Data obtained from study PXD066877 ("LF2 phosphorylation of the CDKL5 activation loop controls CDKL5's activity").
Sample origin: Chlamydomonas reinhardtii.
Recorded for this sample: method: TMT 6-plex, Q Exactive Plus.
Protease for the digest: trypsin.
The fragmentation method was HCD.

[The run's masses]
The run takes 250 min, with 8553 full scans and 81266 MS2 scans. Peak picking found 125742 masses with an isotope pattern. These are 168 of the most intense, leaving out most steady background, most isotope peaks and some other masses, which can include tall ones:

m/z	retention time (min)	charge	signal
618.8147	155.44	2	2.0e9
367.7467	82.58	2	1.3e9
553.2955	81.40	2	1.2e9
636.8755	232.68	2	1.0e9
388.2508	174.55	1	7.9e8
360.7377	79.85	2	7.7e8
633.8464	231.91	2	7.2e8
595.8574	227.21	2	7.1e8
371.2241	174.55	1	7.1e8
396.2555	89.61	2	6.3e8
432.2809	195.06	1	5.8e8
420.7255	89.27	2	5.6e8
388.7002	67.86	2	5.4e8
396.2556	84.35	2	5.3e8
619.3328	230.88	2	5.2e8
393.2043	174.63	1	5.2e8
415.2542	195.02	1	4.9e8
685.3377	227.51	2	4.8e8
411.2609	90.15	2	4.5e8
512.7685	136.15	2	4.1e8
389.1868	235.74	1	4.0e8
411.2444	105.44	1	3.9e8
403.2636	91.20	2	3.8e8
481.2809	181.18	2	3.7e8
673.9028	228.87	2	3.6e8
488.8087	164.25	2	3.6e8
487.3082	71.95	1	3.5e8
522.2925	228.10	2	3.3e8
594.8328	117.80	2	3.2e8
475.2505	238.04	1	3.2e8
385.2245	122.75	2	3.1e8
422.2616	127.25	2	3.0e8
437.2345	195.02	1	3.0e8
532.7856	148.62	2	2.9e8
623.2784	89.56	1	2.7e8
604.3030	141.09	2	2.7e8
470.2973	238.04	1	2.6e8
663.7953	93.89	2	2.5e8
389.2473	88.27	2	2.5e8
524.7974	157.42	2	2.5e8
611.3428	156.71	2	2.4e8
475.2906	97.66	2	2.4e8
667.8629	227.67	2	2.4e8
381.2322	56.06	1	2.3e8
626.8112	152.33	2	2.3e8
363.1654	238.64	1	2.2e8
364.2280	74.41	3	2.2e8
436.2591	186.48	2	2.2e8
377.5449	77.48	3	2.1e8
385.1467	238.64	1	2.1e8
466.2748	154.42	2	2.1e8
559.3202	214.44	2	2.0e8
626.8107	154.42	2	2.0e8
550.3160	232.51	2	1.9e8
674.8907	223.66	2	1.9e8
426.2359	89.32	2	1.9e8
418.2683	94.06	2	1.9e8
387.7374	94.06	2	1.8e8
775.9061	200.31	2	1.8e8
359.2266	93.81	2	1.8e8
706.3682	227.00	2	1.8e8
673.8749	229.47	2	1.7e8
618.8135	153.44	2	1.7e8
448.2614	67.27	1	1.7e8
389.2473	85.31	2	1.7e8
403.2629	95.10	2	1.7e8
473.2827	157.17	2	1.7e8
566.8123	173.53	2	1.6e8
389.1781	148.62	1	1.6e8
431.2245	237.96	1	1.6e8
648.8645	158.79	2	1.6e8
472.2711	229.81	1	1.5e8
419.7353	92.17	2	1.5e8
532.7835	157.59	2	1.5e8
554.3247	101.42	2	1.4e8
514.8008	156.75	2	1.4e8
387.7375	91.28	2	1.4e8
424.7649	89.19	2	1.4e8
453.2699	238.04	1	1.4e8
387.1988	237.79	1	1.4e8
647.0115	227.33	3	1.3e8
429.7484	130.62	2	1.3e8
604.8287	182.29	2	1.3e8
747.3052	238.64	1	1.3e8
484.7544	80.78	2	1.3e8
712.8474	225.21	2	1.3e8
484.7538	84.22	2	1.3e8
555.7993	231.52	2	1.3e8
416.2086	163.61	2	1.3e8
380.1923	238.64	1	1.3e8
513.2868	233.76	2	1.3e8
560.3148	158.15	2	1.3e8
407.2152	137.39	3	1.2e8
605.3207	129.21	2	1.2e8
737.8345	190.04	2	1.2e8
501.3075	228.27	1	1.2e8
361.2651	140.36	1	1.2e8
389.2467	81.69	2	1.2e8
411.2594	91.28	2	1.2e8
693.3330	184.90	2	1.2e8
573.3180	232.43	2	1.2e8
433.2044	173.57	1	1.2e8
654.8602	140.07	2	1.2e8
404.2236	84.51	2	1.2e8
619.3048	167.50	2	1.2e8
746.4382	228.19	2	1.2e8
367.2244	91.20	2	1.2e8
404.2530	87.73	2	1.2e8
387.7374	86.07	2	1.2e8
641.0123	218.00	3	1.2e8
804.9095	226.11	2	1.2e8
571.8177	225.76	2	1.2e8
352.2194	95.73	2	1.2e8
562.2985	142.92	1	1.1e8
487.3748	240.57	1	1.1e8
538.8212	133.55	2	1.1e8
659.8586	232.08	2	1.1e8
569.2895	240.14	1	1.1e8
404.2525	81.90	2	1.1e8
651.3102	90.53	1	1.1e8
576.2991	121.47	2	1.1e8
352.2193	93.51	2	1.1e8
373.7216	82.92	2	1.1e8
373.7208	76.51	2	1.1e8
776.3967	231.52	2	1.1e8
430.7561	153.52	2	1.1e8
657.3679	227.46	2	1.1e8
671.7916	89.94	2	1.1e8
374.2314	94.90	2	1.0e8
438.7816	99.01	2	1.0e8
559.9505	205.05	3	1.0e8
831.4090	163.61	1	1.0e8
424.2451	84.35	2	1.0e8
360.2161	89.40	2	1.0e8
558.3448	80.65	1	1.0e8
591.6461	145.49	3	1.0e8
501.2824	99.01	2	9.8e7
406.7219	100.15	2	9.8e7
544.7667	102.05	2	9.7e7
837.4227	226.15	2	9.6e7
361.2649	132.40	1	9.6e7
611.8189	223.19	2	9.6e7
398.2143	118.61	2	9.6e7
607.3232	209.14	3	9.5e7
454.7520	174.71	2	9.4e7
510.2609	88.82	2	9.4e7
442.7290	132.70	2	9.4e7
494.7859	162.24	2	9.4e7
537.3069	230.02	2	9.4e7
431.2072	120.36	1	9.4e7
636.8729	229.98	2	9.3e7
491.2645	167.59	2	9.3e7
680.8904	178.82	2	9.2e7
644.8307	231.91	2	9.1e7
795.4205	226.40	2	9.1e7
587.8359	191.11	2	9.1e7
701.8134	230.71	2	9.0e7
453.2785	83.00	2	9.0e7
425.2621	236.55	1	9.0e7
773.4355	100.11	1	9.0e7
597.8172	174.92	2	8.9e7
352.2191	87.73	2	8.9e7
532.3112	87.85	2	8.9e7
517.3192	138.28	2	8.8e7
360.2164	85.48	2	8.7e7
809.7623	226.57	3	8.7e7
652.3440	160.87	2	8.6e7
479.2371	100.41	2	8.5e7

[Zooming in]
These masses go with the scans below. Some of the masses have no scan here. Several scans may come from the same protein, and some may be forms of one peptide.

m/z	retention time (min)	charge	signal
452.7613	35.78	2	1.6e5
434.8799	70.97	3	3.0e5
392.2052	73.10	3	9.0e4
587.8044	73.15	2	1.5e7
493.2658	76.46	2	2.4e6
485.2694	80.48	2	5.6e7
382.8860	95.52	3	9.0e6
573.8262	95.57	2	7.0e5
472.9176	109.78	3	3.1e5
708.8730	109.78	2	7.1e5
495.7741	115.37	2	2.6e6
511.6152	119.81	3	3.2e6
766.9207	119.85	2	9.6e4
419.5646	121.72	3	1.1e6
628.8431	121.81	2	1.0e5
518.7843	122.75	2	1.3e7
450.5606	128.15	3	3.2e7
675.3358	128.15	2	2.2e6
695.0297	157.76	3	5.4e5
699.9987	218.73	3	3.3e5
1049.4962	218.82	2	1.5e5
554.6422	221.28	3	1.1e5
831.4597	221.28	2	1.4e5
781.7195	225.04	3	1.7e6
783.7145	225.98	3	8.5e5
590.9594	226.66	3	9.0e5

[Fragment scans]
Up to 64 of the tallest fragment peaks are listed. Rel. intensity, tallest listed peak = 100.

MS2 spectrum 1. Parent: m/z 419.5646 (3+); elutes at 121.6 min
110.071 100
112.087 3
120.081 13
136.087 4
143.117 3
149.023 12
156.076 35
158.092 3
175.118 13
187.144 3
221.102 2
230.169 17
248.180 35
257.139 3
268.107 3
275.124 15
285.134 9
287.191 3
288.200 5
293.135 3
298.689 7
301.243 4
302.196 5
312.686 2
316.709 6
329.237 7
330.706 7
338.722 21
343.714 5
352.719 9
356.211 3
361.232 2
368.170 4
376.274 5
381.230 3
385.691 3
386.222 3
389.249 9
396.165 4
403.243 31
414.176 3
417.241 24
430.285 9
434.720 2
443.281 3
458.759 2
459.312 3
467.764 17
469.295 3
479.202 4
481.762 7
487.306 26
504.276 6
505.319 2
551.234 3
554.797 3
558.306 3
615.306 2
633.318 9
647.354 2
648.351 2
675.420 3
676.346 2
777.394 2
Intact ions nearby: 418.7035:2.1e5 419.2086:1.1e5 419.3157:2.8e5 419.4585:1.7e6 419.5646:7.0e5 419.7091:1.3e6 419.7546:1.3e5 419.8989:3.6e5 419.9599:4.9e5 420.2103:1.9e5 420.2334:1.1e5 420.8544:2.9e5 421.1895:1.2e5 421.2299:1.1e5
Peptide call: (+229.16)-VTGHEDTIR, almost certain, 99%
What each peak is:
- immonium H, 110.071
- immonium R-NH3, 112.087
- y1-NH3, 158.092
- y1, 175.118
- intact tag, 230.169
- y2, 288.200
- a1, 301.243
- b4²⁺, 312.686
- b1, 329.237
- y6²⁺, 385.691
- y3, 389.249
- b2, 430.285
- b6²⁺, 434.720
- a3, 459.312
- b3-H2O, 469.295
- b3, 487.306
- y4, 504.276
- y5-H2O, 615.306
- y5, 633.318

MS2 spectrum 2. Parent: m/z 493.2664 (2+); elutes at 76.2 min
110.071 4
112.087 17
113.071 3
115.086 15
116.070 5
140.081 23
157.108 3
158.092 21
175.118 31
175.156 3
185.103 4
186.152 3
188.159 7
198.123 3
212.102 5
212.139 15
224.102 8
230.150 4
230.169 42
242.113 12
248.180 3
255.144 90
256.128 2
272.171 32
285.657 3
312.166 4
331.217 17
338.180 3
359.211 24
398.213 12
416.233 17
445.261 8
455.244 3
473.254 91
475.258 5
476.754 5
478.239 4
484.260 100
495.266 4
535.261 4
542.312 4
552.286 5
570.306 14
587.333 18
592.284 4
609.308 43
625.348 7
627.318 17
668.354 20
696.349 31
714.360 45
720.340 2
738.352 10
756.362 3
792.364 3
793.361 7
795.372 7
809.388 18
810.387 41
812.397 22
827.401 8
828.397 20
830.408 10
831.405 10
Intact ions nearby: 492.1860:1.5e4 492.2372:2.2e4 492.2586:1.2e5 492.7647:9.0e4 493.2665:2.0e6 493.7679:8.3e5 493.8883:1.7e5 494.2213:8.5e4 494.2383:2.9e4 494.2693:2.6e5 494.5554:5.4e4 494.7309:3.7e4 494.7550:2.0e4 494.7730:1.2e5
Peptide call: (+229.16)-EGGP(+15.99)QPR, about even, 60% / anything else, about even, 40%
What each peak is:
- immonium R-NH3, 112.087
- y1-H2O, 157.108
- y1-NH3, 158.092
- y1, 175.118
- intact tag, 230.169
- internal P(+15.99)Q, 242.113
- y2-NH3, 255.144
- y2, 272.171
- a1, 331.217
- b1, 359.211
- b2, 416.233
- a3, 445.261
- b3-H2O, 455.244
- b3, 473.254
- p-H2O²⁺, 484.260
- y4-H2O, 495.266
- y6, 627.318
- b5-H2O, 696.349
- b5, 714.360

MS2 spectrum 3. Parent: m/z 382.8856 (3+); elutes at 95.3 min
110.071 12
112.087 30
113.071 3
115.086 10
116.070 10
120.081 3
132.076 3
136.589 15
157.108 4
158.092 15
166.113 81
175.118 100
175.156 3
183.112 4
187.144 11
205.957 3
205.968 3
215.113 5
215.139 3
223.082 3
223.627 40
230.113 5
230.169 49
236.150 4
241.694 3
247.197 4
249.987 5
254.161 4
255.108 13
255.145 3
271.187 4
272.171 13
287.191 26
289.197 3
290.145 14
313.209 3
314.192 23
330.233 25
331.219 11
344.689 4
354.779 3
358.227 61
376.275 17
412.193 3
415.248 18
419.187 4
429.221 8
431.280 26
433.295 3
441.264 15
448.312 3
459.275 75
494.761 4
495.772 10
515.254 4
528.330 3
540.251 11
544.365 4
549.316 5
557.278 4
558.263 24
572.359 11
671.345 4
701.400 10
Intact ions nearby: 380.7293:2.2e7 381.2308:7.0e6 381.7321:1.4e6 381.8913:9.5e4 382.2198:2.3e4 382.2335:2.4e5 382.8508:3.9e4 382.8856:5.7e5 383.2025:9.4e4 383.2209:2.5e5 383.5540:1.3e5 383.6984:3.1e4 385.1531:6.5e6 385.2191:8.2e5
Peptide call: (+229.16)-GATIEDRR, highly likely, 95%
What each peak is:
- immonium R-NH3, 112.087
- y1-H2O, 157.108
- y1-NH3, 158.092
- y2²⁺, 166.113
- y1, 175.118
- internal TI-CO, 187.144
- y3-NH3²⁺, 215.113
- internal TI, 215.139
- y3²⁺, 223.627
- intact tag, 230.169
- b1, 287.191
- y2-H2O, 313.209
- y2-NH3, 314.192
- a2, 330.233
- y2, 331.219
- y5²⁺, 344.689
- b2, 358.227
- y3-NH3, 429.221
- a3, 431.280
- b3-H2O, 441.264
- b3, 459.275
- a4, 544.365
- y4-H2O, 557.278
- y4-NH3, 558.263
- b4, 572.359
- y5-NH3, 671.345
- b5, 701.400

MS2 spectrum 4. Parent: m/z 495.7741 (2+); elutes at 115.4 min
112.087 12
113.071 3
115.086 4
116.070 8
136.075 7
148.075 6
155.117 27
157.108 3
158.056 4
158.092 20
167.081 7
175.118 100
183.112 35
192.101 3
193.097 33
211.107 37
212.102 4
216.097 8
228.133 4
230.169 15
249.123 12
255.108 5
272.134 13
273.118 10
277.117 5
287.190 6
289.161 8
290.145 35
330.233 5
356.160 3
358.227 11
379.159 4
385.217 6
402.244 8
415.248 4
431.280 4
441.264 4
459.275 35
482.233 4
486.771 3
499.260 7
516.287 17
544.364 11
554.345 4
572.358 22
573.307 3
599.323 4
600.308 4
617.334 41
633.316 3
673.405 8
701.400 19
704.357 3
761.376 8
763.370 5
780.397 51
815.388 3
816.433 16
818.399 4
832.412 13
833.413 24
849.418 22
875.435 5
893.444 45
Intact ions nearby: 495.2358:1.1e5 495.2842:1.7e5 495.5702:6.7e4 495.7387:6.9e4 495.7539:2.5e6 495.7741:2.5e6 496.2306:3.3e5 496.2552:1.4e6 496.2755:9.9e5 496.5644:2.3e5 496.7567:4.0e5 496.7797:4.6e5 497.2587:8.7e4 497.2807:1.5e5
Against scan 3, this peptide measures about 156.10 Da lighter. The peaks in common include scan 3's b1, b2, b3, b4, b5 and y1.
Peptide call: (+229.16)-GATIEDR, almost certain, 99%
What each peak is:
- immonium R-NH3, 112.087
- y1-H2O, 157.108
- y1-NH3, 158.092
- y1, 175.118
- intact tag, 230.169
- y2-H2O, 272.134
- y2-NH3, 273.118
- b1, 287.190
- y2, 290.145
- a2, 330.233
- b2, 358.227
- a3, 431.280
- b3-H2O, 441.264
- b3, 459.275
- p-H2O²⁺, 486.771
- a4, 544.364
- b4-H2O, 554.345
- b4, 572.358
- y5, 633.316
- a5, 673.405
- b5, 701.400
- y6, 704.357
- b6, 816.433

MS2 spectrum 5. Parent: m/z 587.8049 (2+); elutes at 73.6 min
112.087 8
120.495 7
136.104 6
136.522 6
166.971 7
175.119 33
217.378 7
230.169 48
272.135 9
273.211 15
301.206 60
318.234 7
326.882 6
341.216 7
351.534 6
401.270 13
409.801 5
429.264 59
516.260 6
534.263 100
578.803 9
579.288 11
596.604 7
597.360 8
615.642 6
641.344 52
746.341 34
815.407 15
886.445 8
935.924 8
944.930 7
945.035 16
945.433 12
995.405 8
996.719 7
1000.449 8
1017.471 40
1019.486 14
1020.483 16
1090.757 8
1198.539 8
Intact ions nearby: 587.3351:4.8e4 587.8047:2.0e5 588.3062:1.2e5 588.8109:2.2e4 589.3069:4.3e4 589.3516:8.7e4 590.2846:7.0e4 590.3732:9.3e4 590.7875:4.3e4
Peptide call: (+229.16)-AQPDSSANR, almost certain, 98%
What each peak is:
- immonium R-NH3, 112.087
- y1, 175.119
- intact tag, 230.169
- y2-NH3, 272.135
- a1, 273.211
- b1, 301.206
- a2, 401.270
- b2, 429.264
- y5, 534.263
- p-H2O²⁺, 578.803
- p-NH3²⁺, 579.288
- b4, 641.344
- y7, 746.341
- b6, 815.407
- b7, 886.445

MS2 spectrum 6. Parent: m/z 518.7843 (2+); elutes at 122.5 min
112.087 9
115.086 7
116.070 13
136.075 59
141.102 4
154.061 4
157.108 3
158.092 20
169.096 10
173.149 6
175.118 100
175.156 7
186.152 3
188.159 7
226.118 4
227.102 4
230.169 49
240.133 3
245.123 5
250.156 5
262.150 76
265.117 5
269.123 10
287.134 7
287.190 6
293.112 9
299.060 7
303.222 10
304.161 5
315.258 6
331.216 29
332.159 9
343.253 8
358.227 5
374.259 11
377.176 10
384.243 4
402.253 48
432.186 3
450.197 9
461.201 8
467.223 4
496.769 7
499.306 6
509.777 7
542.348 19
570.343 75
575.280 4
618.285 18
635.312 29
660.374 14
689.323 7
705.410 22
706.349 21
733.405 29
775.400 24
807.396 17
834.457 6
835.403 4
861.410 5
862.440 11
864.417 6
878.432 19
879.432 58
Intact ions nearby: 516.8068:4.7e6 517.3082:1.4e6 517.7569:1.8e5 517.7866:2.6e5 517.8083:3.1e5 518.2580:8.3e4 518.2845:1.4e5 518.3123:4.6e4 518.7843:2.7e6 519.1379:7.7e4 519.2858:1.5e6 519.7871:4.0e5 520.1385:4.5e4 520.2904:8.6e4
Peptide call: (+229.16)-TAPAYER, almost certain, 99%
What each peak is:
- immonium R-NH3, 112.087
- immonium Y, 136.075
- internal AP-CO, 141.102
- y1-H2O, 157.108
- y1-NH3, 158.092
- internal AP, 169.096
- y1, 175.118
- intact tag, 230.169
- internal APA, 240.133
- internal YE-CO, 265.117
- y2-NH3, 287.134
- internal YE, 293.112
- a1, 303.222
- y2, 304.161
- b1, 331.216
- internal PAY, 332.159
- a2, 374.259
- b2-H2O, 384.243
- b2, 402.253
- y3-NH3, 450.197
- internal PAYE, 461.201
- y3, 467.223
- b3, 499.306
- p-H2O²⁺, 509.777
- a4, 542.348
- b4, 570.343
- y5-NH3, 618.285
- y5, 635.312
- y6-NH3, 689.323
- a5, 705.410
- y6, 706.349
- b5, 733.405
- a6, 834.457
- b6, 862.440

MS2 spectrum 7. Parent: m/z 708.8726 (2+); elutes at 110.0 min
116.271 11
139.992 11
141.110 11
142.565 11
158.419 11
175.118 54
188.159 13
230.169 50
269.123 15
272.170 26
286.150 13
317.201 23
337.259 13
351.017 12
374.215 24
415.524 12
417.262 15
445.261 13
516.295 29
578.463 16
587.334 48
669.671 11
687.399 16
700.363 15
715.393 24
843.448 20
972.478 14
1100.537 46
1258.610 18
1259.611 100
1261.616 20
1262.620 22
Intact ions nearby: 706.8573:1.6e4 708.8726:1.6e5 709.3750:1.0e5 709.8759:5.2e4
Peptide call: (+229.16)-SQAAQQAEAQR, highly likely, 95%
What each peak is:
- y1, 175.118
- intact tag, 230.169
- y2-NH3, 286.150
- b1, 317.201
- y3, 374.215
- a2, 417.262
- b2, 445.261
- b3, 516.295
- b4, 587.334
- a5, 687.399
- p-NH3²⁺, 700.363
- b5, 715.393
- b6, 843.448
- y9, 972.478
- y10, 1100.537

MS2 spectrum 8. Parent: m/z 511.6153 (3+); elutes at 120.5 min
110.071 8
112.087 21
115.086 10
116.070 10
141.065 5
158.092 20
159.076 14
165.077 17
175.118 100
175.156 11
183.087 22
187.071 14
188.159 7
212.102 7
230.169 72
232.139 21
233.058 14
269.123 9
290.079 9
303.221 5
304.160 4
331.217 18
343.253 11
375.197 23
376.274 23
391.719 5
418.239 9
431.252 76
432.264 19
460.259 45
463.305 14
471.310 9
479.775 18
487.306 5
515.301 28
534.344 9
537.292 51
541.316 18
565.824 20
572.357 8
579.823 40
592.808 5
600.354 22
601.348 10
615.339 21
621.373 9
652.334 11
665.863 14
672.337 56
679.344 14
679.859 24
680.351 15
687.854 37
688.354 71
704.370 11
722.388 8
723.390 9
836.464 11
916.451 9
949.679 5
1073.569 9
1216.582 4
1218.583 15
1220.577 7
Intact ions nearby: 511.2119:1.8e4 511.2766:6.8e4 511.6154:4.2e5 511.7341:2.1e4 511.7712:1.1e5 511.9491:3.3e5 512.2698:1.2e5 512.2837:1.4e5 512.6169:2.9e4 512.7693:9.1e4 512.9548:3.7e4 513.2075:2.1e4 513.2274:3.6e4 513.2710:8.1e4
Peptide call: (+229.16)-TEPDK(+229.16)EAER, almost certain, 99%
What each peak is:
- immonium R-NH3, 112.087
- y1-NH3, 158.092
- y1, 175.118
- intact tag, 230.169
- a1, 303.221
- y2, 304.160
- b1, 331.217
- y3, 375.197
- y5²⁺, 431.252
- a2, 432.264
- b2, 460.259
- internal K(+229.16)E, 487.306
- b5²⁺, 515.301
- y7²⁺, 537.292
- b6²⁺, 579.823
- y8-H2O²⁺, 592.808
- b7²⁺, 615.339
- b4, 672.337
- b8²⁺, 679.859
- y7, 1073.569

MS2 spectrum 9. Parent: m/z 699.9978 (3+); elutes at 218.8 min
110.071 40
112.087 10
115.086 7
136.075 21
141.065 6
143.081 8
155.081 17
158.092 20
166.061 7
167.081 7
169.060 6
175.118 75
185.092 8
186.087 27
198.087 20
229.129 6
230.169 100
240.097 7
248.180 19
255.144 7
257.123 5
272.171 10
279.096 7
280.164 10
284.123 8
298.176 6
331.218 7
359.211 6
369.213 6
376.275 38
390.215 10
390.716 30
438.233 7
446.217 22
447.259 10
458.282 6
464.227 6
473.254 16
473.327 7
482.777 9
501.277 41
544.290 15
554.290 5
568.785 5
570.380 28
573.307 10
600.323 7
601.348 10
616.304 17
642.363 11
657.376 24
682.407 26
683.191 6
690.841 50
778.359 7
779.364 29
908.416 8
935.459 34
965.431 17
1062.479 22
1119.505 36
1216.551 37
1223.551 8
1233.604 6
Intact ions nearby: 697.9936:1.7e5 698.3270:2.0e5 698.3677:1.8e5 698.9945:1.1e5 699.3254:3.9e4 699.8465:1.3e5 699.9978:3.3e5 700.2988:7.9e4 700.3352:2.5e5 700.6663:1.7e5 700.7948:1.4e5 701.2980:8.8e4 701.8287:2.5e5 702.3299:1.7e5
Peptide call: NAAPSLAADAPGPGEYDTQPR, almost certain, 99%
What each peak is:
- immonium R-NH3, 112.087
- immonium Y, 136.075
- a2, 158.092
- b2-NH3, 169.060
- y1, 175.118
- b2, 186.087
- a3, 229.129
- b3-NH3, 240.097
- y2-NH3, 255.144
- b3, 257.123
- y2, 272.171
- internal PSL-H2O, 280.164
- internal DAP, 284.123
- internal PSL, 298.176
- internal APSL, 369.213
- y4, 501.277
- b6, 554.290
- y5, 616.304
- y6, 779.364
- y7, 908.416
- y8, 965.431
- y9, 1062.479
- y10, 1119.505
- y11, 1216.551

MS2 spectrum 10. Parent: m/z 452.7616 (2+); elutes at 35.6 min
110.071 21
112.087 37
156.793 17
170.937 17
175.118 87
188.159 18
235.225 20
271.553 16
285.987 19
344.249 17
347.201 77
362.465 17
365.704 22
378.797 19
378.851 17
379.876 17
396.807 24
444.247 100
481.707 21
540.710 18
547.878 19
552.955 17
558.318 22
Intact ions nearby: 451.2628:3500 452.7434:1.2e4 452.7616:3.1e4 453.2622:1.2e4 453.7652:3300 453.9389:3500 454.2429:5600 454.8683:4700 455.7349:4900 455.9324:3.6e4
Peptide call: unassigned

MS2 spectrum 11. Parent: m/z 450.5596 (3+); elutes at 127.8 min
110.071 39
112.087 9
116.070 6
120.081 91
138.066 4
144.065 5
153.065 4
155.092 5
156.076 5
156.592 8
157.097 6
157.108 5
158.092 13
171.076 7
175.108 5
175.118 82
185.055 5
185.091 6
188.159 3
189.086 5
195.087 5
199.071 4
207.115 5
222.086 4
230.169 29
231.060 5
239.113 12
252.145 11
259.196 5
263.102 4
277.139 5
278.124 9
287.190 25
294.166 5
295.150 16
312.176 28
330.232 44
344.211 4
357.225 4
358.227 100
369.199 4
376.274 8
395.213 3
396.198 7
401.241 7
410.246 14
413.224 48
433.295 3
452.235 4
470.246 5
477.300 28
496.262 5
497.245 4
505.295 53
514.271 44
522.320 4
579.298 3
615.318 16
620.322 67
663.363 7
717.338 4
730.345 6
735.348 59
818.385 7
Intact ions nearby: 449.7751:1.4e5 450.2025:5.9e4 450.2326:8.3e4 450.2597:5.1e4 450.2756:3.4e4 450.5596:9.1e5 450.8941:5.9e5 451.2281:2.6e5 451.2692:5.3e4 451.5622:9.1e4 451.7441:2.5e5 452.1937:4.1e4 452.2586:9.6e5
Peptide call: (+229.16)-GAFDDTTTHR, almost certain, 99%
What each peak is:
- immonium H, 110.071
- immonium R-NH3, 112.087
- immonium F, 120.081
- y2²⁺, 156.592
- y1-H2O, 157.108
- y1-NH3, 158.092
- y1, 175.118
- y3²⁺, 207.115
- intact tag, 230.169
- internal DD, 231.060
- internal TH, 239.113
- a1, 259.196
- internal FD, 263.102
- b1, 287.190
- y2-H2O, 294.166
- y2-NH3, 295.150
- y2, 312.176
- a2, 330.232
- b2, 358.227
- y3-H2O, 395.213
- y3-NH3, 396.198
- y3, 413.224
- a3, 477.300
- y4-H2O, 496.262
- y4-NH3, 497.245
- b3, 505.295
- y4, 514.271
- y5, 615.318
- b4, 620.322
- b5-H2O, 717.338
- y6, 730.345
- b5, 735.348
- b6-H2O, 818.385

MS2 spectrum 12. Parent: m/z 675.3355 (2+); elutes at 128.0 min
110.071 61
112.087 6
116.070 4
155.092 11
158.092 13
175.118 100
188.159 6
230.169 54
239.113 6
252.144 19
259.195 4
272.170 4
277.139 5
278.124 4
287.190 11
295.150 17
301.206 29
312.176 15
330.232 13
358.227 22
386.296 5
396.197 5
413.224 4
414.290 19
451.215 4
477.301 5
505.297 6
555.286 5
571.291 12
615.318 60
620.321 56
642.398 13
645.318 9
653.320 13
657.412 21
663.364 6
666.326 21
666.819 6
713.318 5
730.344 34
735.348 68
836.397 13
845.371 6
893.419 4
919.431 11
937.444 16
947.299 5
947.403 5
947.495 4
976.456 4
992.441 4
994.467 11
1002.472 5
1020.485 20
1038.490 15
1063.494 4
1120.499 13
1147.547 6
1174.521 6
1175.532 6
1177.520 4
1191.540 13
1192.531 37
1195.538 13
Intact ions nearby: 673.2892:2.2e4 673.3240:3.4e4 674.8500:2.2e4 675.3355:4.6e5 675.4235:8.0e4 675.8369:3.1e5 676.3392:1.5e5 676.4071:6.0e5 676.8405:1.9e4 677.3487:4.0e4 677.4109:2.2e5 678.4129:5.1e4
Same neutral mass as scan 11, in a different charge state and at about the same time. The peaks in common include that scan's b3, b4, b5, y1, y2, y3, y5 and y6.
Peptide call: (+229.16)-GAFDDTTTHR, almost certain, 99%
What each peak is:
- immonium H, 110.071
- immonium R-NH3, 112.087
- y1-NH3, 158.092
- y1, 175.118
- intact tag, 230.169
- internal TH, 239.113
- a1, 259.195
- b1, 287.190
- y2-NH3, 295.150
- y2, 312.176
- a2, 330.232
- b2, 358.227
- y3-NH3, 396.197
- y3, 413.224
- a3, 477.301
- b3, 505.297
- y5, 615.318
- b4, 620.321
- p-H2O²⁺, 666.326
- p-NH3²⁺, 666.819
- y6-NH3, 713.318
- y6, 730.344
- b5, 735.348
- b6, 836.397
- y7, 845.371
- b7-H2O, 919.431
- b7, 937.444
- y8, 992.441
- b8-H2O, 1020.485
- b8, 1038.490

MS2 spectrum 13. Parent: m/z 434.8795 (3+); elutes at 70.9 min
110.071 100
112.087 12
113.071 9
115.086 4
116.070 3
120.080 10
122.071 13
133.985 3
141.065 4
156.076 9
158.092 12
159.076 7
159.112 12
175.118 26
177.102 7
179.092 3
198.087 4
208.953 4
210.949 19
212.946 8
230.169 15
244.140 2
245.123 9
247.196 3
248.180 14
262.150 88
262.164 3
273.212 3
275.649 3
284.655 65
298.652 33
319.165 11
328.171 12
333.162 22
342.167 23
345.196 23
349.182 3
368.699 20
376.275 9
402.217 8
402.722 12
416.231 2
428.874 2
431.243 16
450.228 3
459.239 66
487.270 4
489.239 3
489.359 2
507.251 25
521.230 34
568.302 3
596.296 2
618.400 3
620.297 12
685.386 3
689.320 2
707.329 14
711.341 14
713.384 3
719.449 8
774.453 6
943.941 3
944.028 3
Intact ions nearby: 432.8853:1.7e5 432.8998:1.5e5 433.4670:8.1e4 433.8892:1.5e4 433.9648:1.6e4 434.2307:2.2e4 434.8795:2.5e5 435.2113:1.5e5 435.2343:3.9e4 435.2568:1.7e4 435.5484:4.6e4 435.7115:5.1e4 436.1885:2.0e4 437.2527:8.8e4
Peptide call: (+229.16)-DGGHSVGSDSR, almost certain, 98%
What each peak is:
- immonium H, 110.071
- immonium R-NH3, 112.087
- y1-NH3, 158.092
- y1, 175.118
- intact tag, 230.169
- y2-H2O, 244.140
- y2-NH3, 245.123
- y2, 262.150
- b4²⁺, 298.652
- b5-H2O²⁺, 333.162
- b5²⁺, 342.167
- b1, 345.196
- b2, 402.217
- p-H2O³⁺, 428.874
- a3, 431.243
- b3, 459.239
- y5, 521.230
- a4, 568.302
- b4, 596.296
- y6, 620.297
- y7-H2O, 689.320
- y7, 707.329

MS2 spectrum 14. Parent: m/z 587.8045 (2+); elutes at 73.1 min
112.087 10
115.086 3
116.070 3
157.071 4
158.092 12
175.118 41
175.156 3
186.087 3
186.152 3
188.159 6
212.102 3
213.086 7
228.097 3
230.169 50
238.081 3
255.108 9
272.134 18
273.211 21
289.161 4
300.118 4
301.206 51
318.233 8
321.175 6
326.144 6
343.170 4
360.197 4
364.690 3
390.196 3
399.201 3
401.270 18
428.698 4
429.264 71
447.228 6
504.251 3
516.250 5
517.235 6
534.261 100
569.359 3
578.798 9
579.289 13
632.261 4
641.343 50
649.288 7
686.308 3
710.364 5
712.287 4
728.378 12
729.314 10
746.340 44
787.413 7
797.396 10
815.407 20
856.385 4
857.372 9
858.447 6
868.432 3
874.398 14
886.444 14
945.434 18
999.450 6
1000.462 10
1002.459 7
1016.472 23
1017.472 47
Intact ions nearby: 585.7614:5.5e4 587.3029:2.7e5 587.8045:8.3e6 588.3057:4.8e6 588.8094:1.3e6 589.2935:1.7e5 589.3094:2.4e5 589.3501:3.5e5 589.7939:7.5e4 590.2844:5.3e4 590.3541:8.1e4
The same precursor as scan 5. Recurring here: that scan's b1, b2, b4, b6, b7, y1, y5 and y7.
Peptide call: (+229.16)-AQPDSSANR, almost certain, 99%
What each peak is:
- immonium R-NH3, 112.087
- y1-NH3, 158.092
- y1, 175.118
- internal AN, 186.087
- internal PD, 213.086
- intact tag, 230.169
- y2-NH3, 272.134
- a1, 273.211
- y2, 289.161
- internal PDS, 300.118
- b1, 301.206
- y3-NH3, 343.170
- y3, 360.197
- a2, 401.270
- y8-H2O²⁺, 428.698
- b2, 429.264
- y4, 447.228
- y5-H2O, 516.250
- y5-NH3, 517.235
- y5, 534.261
- p-H2O²⁺, 578.798
- p-NH3²⁺, 579.289
- y6-NH3, 632.261
- b4, 641.343
- y6, 649.288
- b5-H2O, 710.364
- b5, 728.378
- y7-NH3, 729.314
- y7, 746.340
- a6, 787.413
- b6-H2O, 797.396
- b6, 815.407
- y8-H2O, 856.385
- y8-NH3, 857.372
- a7, 858.447
- b7-H2O, 868.432
- y8, 874.398
- b7, 886.444

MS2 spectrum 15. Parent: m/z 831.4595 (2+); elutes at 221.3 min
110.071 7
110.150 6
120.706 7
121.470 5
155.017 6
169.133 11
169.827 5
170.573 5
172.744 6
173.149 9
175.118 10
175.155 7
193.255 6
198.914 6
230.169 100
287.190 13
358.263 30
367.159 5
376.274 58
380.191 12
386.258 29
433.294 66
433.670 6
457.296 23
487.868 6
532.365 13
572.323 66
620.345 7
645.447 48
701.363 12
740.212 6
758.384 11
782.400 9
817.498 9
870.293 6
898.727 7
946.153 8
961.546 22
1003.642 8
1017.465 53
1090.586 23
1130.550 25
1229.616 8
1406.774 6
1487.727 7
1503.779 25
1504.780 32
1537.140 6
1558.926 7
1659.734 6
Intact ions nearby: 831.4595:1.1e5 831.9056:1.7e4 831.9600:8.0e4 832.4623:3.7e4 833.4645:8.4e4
Peptide call: (+229.16)-GVADEGSGDLVGK(+229.16), almost certain, 99%
What each peak is:
- intact tag, 230.169
- b1, 287.190
- a2, 358.263
- y1, 376.274
- b2, 386.258
- y2, 433.294
- b3, 457.296
- y3, 532.365
- b4, 572.323
- y4, 645.447
- b5, 701.363
- b6, 758.384
- y6, 817.498
- y8, 961.546
- b9, 1017.465
- y9, 1090.586
- b10, 1130.550
- b11, 1229.616

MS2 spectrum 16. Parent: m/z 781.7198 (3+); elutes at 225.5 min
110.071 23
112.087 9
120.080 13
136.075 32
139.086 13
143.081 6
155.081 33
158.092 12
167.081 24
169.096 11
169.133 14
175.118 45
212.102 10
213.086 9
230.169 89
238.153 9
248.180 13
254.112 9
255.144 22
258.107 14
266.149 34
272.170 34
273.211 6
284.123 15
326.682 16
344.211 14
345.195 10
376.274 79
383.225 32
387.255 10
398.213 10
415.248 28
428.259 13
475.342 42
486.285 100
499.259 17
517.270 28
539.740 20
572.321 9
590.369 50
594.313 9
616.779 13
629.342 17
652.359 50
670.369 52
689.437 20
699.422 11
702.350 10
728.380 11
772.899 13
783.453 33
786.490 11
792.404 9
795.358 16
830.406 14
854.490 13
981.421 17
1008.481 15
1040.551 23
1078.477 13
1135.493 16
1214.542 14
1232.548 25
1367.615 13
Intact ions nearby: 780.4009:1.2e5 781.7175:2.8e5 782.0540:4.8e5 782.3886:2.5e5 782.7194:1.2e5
Peptide call: none found

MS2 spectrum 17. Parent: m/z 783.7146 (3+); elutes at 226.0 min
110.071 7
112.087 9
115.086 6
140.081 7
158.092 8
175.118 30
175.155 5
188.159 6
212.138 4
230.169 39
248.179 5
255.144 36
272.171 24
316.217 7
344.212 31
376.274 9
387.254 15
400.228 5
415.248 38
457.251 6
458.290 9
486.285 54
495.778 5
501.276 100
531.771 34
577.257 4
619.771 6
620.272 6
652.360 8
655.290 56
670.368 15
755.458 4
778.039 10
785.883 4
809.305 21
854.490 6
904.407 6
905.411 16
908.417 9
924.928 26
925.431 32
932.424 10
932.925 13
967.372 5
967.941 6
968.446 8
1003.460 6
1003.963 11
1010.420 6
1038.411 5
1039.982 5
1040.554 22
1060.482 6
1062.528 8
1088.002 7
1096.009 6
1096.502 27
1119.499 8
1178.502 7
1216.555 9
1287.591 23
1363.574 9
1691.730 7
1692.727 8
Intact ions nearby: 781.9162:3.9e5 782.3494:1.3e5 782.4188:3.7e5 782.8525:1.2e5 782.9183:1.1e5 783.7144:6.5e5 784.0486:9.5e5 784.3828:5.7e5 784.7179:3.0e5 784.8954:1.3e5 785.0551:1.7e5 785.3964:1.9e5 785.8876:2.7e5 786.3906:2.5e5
Relative to scan 9, this peptide measures about 251.15 Da heavier. Shared peaks include scan 9's y1, y2, y4, y10 and y11.
Peptide call: (+229.16)-NAAPSLAADAPGPGEYDTQPR plus a sodium ion in place of a proton (+21.982 Da), site not determined, highly likely, 90%
What each peak is:
- immonium R-NH3, 112.087
- y1-NH3, 158.092
- y1, 175.118
- intact tag, 230.169
- y2-NH3, 255.144
- y2, 272.171
- a1, 316.217
- b1, 344.212
- a2, 387.254
- y3, 400.228
- b2, 415.248
- a3, 458.290
- b3, 486.285
- y4, 501.276
- internal PSLAAD(+21.98), 577.257
- b5-H2O, 652.360
- b5, 670.368
- p-NH3³⁺, 778.039
- b7, 854.490
- y18²⁺, 932.424
- y18²⁺ iso1, 932.925
- y19²⁺, 967.941
- y19²⁺ iso1, 968.446
- y20²⁺, 1003.460
- y20²⁺ iso1, 1003.963
- b9, 1062.528
- y10, 1119.499
- y11, 1216.555
- y12, 1287.591

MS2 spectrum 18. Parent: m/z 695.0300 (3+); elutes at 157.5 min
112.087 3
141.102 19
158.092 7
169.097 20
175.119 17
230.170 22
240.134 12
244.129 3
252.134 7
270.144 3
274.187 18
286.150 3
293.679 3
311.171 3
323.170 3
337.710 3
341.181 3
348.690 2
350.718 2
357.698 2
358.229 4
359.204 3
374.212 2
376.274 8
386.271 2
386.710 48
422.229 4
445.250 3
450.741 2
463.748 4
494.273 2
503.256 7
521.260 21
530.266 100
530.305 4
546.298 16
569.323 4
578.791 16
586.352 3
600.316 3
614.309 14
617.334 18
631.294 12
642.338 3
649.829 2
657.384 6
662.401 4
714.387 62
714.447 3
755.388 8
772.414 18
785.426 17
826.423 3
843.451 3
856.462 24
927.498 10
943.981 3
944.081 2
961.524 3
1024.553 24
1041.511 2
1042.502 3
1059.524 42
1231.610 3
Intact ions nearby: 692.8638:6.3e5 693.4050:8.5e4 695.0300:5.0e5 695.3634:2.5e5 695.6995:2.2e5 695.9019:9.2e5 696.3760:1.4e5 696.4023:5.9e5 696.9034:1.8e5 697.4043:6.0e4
Peptide call: (+229.16)-RAEADATDPAAAPATAAAGR, almost certain, 99%
What each peak is:
- immonium R-NH3, 112.087
- internal PA-CO, 141.102
- y1-NH3, 158.092
- internal PA, 169.097
- y1, 175.119
- intact tag, 230.170
- internal PAA, 240.134
- internal ATA, 244.129
- internal PAT-H2O, 252.134
- internal PAT, 270.144
- y3-NH3, 286.150
- b3²⁺, 293.679
- internal PAAA, 311.171
- internal APAT, 341.181
- y8-H2O²⁺, 348.690
- y8²⁺, 357.698
- y4, 374.212
- b1, 386.271
- b5²⁺, 386.710
- b6²⁺, 422.229
- y5, 445.250
- b7-H2O²⁺, 463.748
- b8-H2O²⁺, 521.260
- b8²⁺, 530.266
- y6, 546.298
- b3-NH3, 569.323
- b9²⁺, 578.791
- b3, 586.352
- b10²⁺, 614.309
- y7, 617.334
- b11²⁺, 649.829
- b4, 657.384
- y8, 714.387
- b5-NH3, 755.388
- b5, 772.414
- y9, 785.426
- b6-NH3, 826.423
- b6, 843.451
- y10, 856.462
- y11, 927.498
- y12, 1024.553
- b8-H2O, 1041.511
- b8-NH3, 1042.502
- b8, 1059.524

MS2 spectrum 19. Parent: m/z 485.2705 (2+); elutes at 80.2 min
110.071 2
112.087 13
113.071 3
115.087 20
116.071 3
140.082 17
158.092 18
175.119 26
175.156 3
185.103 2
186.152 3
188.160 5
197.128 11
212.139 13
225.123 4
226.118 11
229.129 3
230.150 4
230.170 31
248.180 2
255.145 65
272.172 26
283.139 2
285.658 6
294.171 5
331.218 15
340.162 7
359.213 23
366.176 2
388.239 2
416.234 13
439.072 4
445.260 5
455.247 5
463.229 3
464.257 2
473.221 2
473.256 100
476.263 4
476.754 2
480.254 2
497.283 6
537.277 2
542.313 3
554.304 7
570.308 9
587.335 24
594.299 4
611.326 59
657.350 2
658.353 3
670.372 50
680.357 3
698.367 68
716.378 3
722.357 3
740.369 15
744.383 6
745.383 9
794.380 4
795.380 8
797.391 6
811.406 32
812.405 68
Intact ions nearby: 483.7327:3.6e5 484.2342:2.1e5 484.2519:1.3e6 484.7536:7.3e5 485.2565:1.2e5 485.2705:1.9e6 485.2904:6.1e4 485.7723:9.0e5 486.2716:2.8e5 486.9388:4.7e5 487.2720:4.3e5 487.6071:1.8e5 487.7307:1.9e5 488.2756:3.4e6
Peptide call: (+229.16)-EGGPQPR, almost certain, 99%
What each peak is:
- immonium R-NH3, 112.087
- y1-NH3, 158.092
- y1, 175.119
- internal PQ, 226.118
- intact tag, 230.170
- y2-NH3, 255.145
- y2, 272.172
- internal GPQ, 283.139
- a1, 331.218
- internal GGPQ, 340.162
- b1, 359.213
- a2, 388.239
- b2, 416.234
- a3, 445.260
- b3-H2O, 455.247
- b3, 473.256
- p-H2O²⁺, 476.263
- p-NH3²⁺, 476.754
- y4-NH3, 480.254
- y4, 497.283
- y5-NH3, 537.277
- a4, 542.313
- y5, 554.304
- b4, 570.308
- y6-NH3, 594.299
- y6, 611.326
- a5, 670.372
- b5-H2O, 680.357
- b5, 698.367

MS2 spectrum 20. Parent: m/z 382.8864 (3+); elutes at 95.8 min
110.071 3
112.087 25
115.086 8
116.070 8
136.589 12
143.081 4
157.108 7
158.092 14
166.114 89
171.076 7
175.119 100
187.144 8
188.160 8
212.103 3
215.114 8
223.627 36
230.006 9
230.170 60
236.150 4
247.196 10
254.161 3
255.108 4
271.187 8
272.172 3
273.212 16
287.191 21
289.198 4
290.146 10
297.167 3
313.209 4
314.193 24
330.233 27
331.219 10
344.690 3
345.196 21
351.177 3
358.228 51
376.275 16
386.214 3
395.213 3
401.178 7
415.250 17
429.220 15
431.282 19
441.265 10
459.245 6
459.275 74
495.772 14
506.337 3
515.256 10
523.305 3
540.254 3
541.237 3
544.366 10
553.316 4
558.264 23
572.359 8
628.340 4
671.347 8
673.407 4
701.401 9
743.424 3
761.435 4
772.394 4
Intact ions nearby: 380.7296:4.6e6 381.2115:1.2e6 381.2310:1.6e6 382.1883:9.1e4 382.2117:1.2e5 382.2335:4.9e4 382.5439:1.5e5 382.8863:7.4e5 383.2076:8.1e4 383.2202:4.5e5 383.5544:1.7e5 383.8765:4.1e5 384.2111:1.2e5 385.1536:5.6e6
The same precursor as scan 3. The peaks in common include that scan's b3, b4, b5, y1, y2, y2²⁺, y3²⁺ and y5²⁺.
Peptide call: (+229.16)-GATIEDRR, almost certain, 98%
What each peak is:
- immonium R-NH3, 112.087
- y1-H2O, 157.108
- y1-NH3, 158.092
- y2²⁺, 166.114
- y1, 175.119
- y3-NH3²⁺, 215.114
- y3²⁺, 223.627
- intact tag, 230.170
- b1, 287.191
- y2-H2O, 313.209
- y2-NH3, 314.193
- a2, 330.233
- y2, 331.219
- y5²⁺, 344.690
- b2, 358.228
- y6²⁺, 395.213
- internal EDR, 401.178
- y3-NH3, 429.220
- a3, 431.282
- b3-H2O, 441.265
- b3, 459.275
- a4, 544.366
- y4-NH3, 558.264
- b4, 572.359
- y5-NH3, 671.347
- a5, 673.407
- b5, 701.401
- y6-NH3, 772.394

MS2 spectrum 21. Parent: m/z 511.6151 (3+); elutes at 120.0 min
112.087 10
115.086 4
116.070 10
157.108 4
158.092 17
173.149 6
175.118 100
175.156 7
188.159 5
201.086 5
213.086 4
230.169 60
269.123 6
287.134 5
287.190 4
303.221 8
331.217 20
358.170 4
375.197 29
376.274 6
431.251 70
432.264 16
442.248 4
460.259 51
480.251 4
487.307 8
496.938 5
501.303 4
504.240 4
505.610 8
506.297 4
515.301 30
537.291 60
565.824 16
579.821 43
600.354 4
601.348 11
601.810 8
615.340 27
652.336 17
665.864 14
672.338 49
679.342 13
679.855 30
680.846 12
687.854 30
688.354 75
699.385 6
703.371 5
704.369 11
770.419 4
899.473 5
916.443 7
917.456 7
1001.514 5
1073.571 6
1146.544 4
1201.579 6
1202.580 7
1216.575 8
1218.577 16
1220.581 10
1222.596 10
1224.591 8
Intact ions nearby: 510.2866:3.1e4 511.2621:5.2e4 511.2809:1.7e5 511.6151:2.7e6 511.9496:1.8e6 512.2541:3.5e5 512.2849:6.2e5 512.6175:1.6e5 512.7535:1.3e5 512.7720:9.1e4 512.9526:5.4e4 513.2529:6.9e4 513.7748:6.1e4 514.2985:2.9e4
Same precursor as scan 8. Recurring here: that scan's b6²⁺, b7²⁺, b8²⁺, y1, y3, y5²⁺, y7 and y7²⁺.
Peptide call: (+229.16)-TEPDK(+229.16)EAER, almost certain, 99%
What each peak is:
- immonium R-NH3, 112.087
- y1-H2O, 157.108
- y1-NH3, 158.092
- y1, 175.118
- internal EA, 201.086
- internal PD, 213.086
- intact tag, 230.169
- y2-NH3, 287.134
- a1, 303.221
- b1, 331.217
- y3-NH3, 358.170
- y3, 375.197
- y5²⁺, 431.251
- a2, 432.264
- b2-H2O, 442.248
- b2, 460.259
- y6-NH3²⁺, 480.251
- internal K(+229.16)E, 487.307
- y4, 504.240
- p-H2O³⁺, 505.610
- b5-H2O²⁺, 506.297
- b5²⁺, 515.301
- y7²⁺, 537.291
- b6²⁺, 579.821
- y8²⁺, 601.810
- b7²⁺, 615.340
- b4, 672.338
- b8²⁺, 679.855
- internal EPDK(+229.16), 699.385
- internal PDK(+229.16)EA, 770.419
- y7, 1073.571

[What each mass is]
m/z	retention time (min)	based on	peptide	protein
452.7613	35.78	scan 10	unlabelled	-
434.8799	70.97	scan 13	(+229.16)-DGGHSVGSDSR	Uncharacterized protein (A8IK96)
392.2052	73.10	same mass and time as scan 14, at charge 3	(+229.16)-AQPDSSANR	Uncharacterized protein (A8IK96)
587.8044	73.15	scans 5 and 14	(+229.16)-AQPDSSANR	Uncharacterized protein (A8IK96)
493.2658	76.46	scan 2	(+229.16)-EGGP(+15.99)QPR (uncertain)	Uncharacterized protein (A8J907), if the peptide is right
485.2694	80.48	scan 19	(+229.16)-EGGPQPR	Uncharacterized protein (A8J907)
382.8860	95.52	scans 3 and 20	(+229.16)-GATIEDRR	Uncharacterized protein (A8IK96)
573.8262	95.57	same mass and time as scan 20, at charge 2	(+229.16)-GATIEDRR	Uncharacterized protein (A8IK96)
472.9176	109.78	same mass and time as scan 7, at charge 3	(+229.16)-SQAAQQAEAQR	RING-type domain-containing protein (A0A2K3DW76)
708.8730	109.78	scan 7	(+229.16)-SQAAQQAEAQR	RING-type domain-containing protein (A0A2K3DW76)
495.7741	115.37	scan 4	(+229.16)-GATIEDR	Uncharacterized protein (A8IK96)
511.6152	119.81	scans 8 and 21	(+229.16)-TEPDK(+229.16)EAER	Uncharacterized protein (A8IK96)
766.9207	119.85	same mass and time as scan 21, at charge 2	(+229.16)-TEPDK(+229.16)EAER	Uncharacterized protein (A8IK96)
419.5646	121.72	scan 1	(+229.16)-VTGHEDTIR	RING-type domain-containing protein (A0A2K3DW76)
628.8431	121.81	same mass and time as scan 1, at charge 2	(+229.16)-VTGHEDTIR	RING-type domain-containing protein (A0A2K3DW76)
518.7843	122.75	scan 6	(+229.16)-TAPAYER	Uncharacterized protein (A8J907)
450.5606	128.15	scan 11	(+229.16)-GAFDDTTTHR	Uncharacterized protein (A8J907)
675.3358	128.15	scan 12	(+229.16)-GAFDDTTTHR	Uncharacterized protein (A8J907)
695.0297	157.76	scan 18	(+229.16)-RAEADATDPAAAPATAAAGR	PLAT domain-containing protein (A0A2K3DLS4)
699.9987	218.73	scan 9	NAAPSLAADAPGPGEYDTQPR	Uncharacterized protein (A8IK96)
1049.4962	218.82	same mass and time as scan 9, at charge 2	NAAPSLAADAPGPGEYDTQPR	Uncharacterized protein (A8IK96)
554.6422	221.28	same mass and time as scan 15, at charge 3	(+229.16)-GVADEGSGDLVGK(+229.16)	RING-type domain-containing protein (A0A2K3DW76)
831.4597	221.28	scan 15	(+229.16)-GVADEGSGDLVGK(+229.16)	RING-type domain-containing protein (A0A2K3DW76)
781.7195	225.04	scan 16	unlabelled	-
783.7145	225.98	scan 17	(+229.16)-NAAPSLAADAPGPGEYDTQPR plus a sodium ion in place of a proton (+21.982 Da), site not determined	Uncharacterized protein (A8IK96)
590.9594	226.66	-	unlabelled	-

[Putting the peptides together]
- Scans 1, 7 and 15: 3 peptides of RING-type domain-containing protein (CHLRE_03g158400v5, A0A2K3DW76). These scans cover residues 184-194, 202-210 and 677-689 of its 909 residues.
- Scans 3, 4, 5, 8, 9, 13, 14, 17, 20 and 21: 6 peptides of Uncharacterized protein (CHLRE_12g508100v5, A8IK96). These scans cover residues 95-103, 132-140, 165-185, 259-269 and 312-319 of its 463 residues.
- Scans 6, 11, 12 and 19: 3 peptides of Uncharacterized protein (CHLRE_06g278194v5, A8J907). These scans cover residues 204-213, 256-262 and 293-299 of its 457 residues. Scan 2 may belong here too.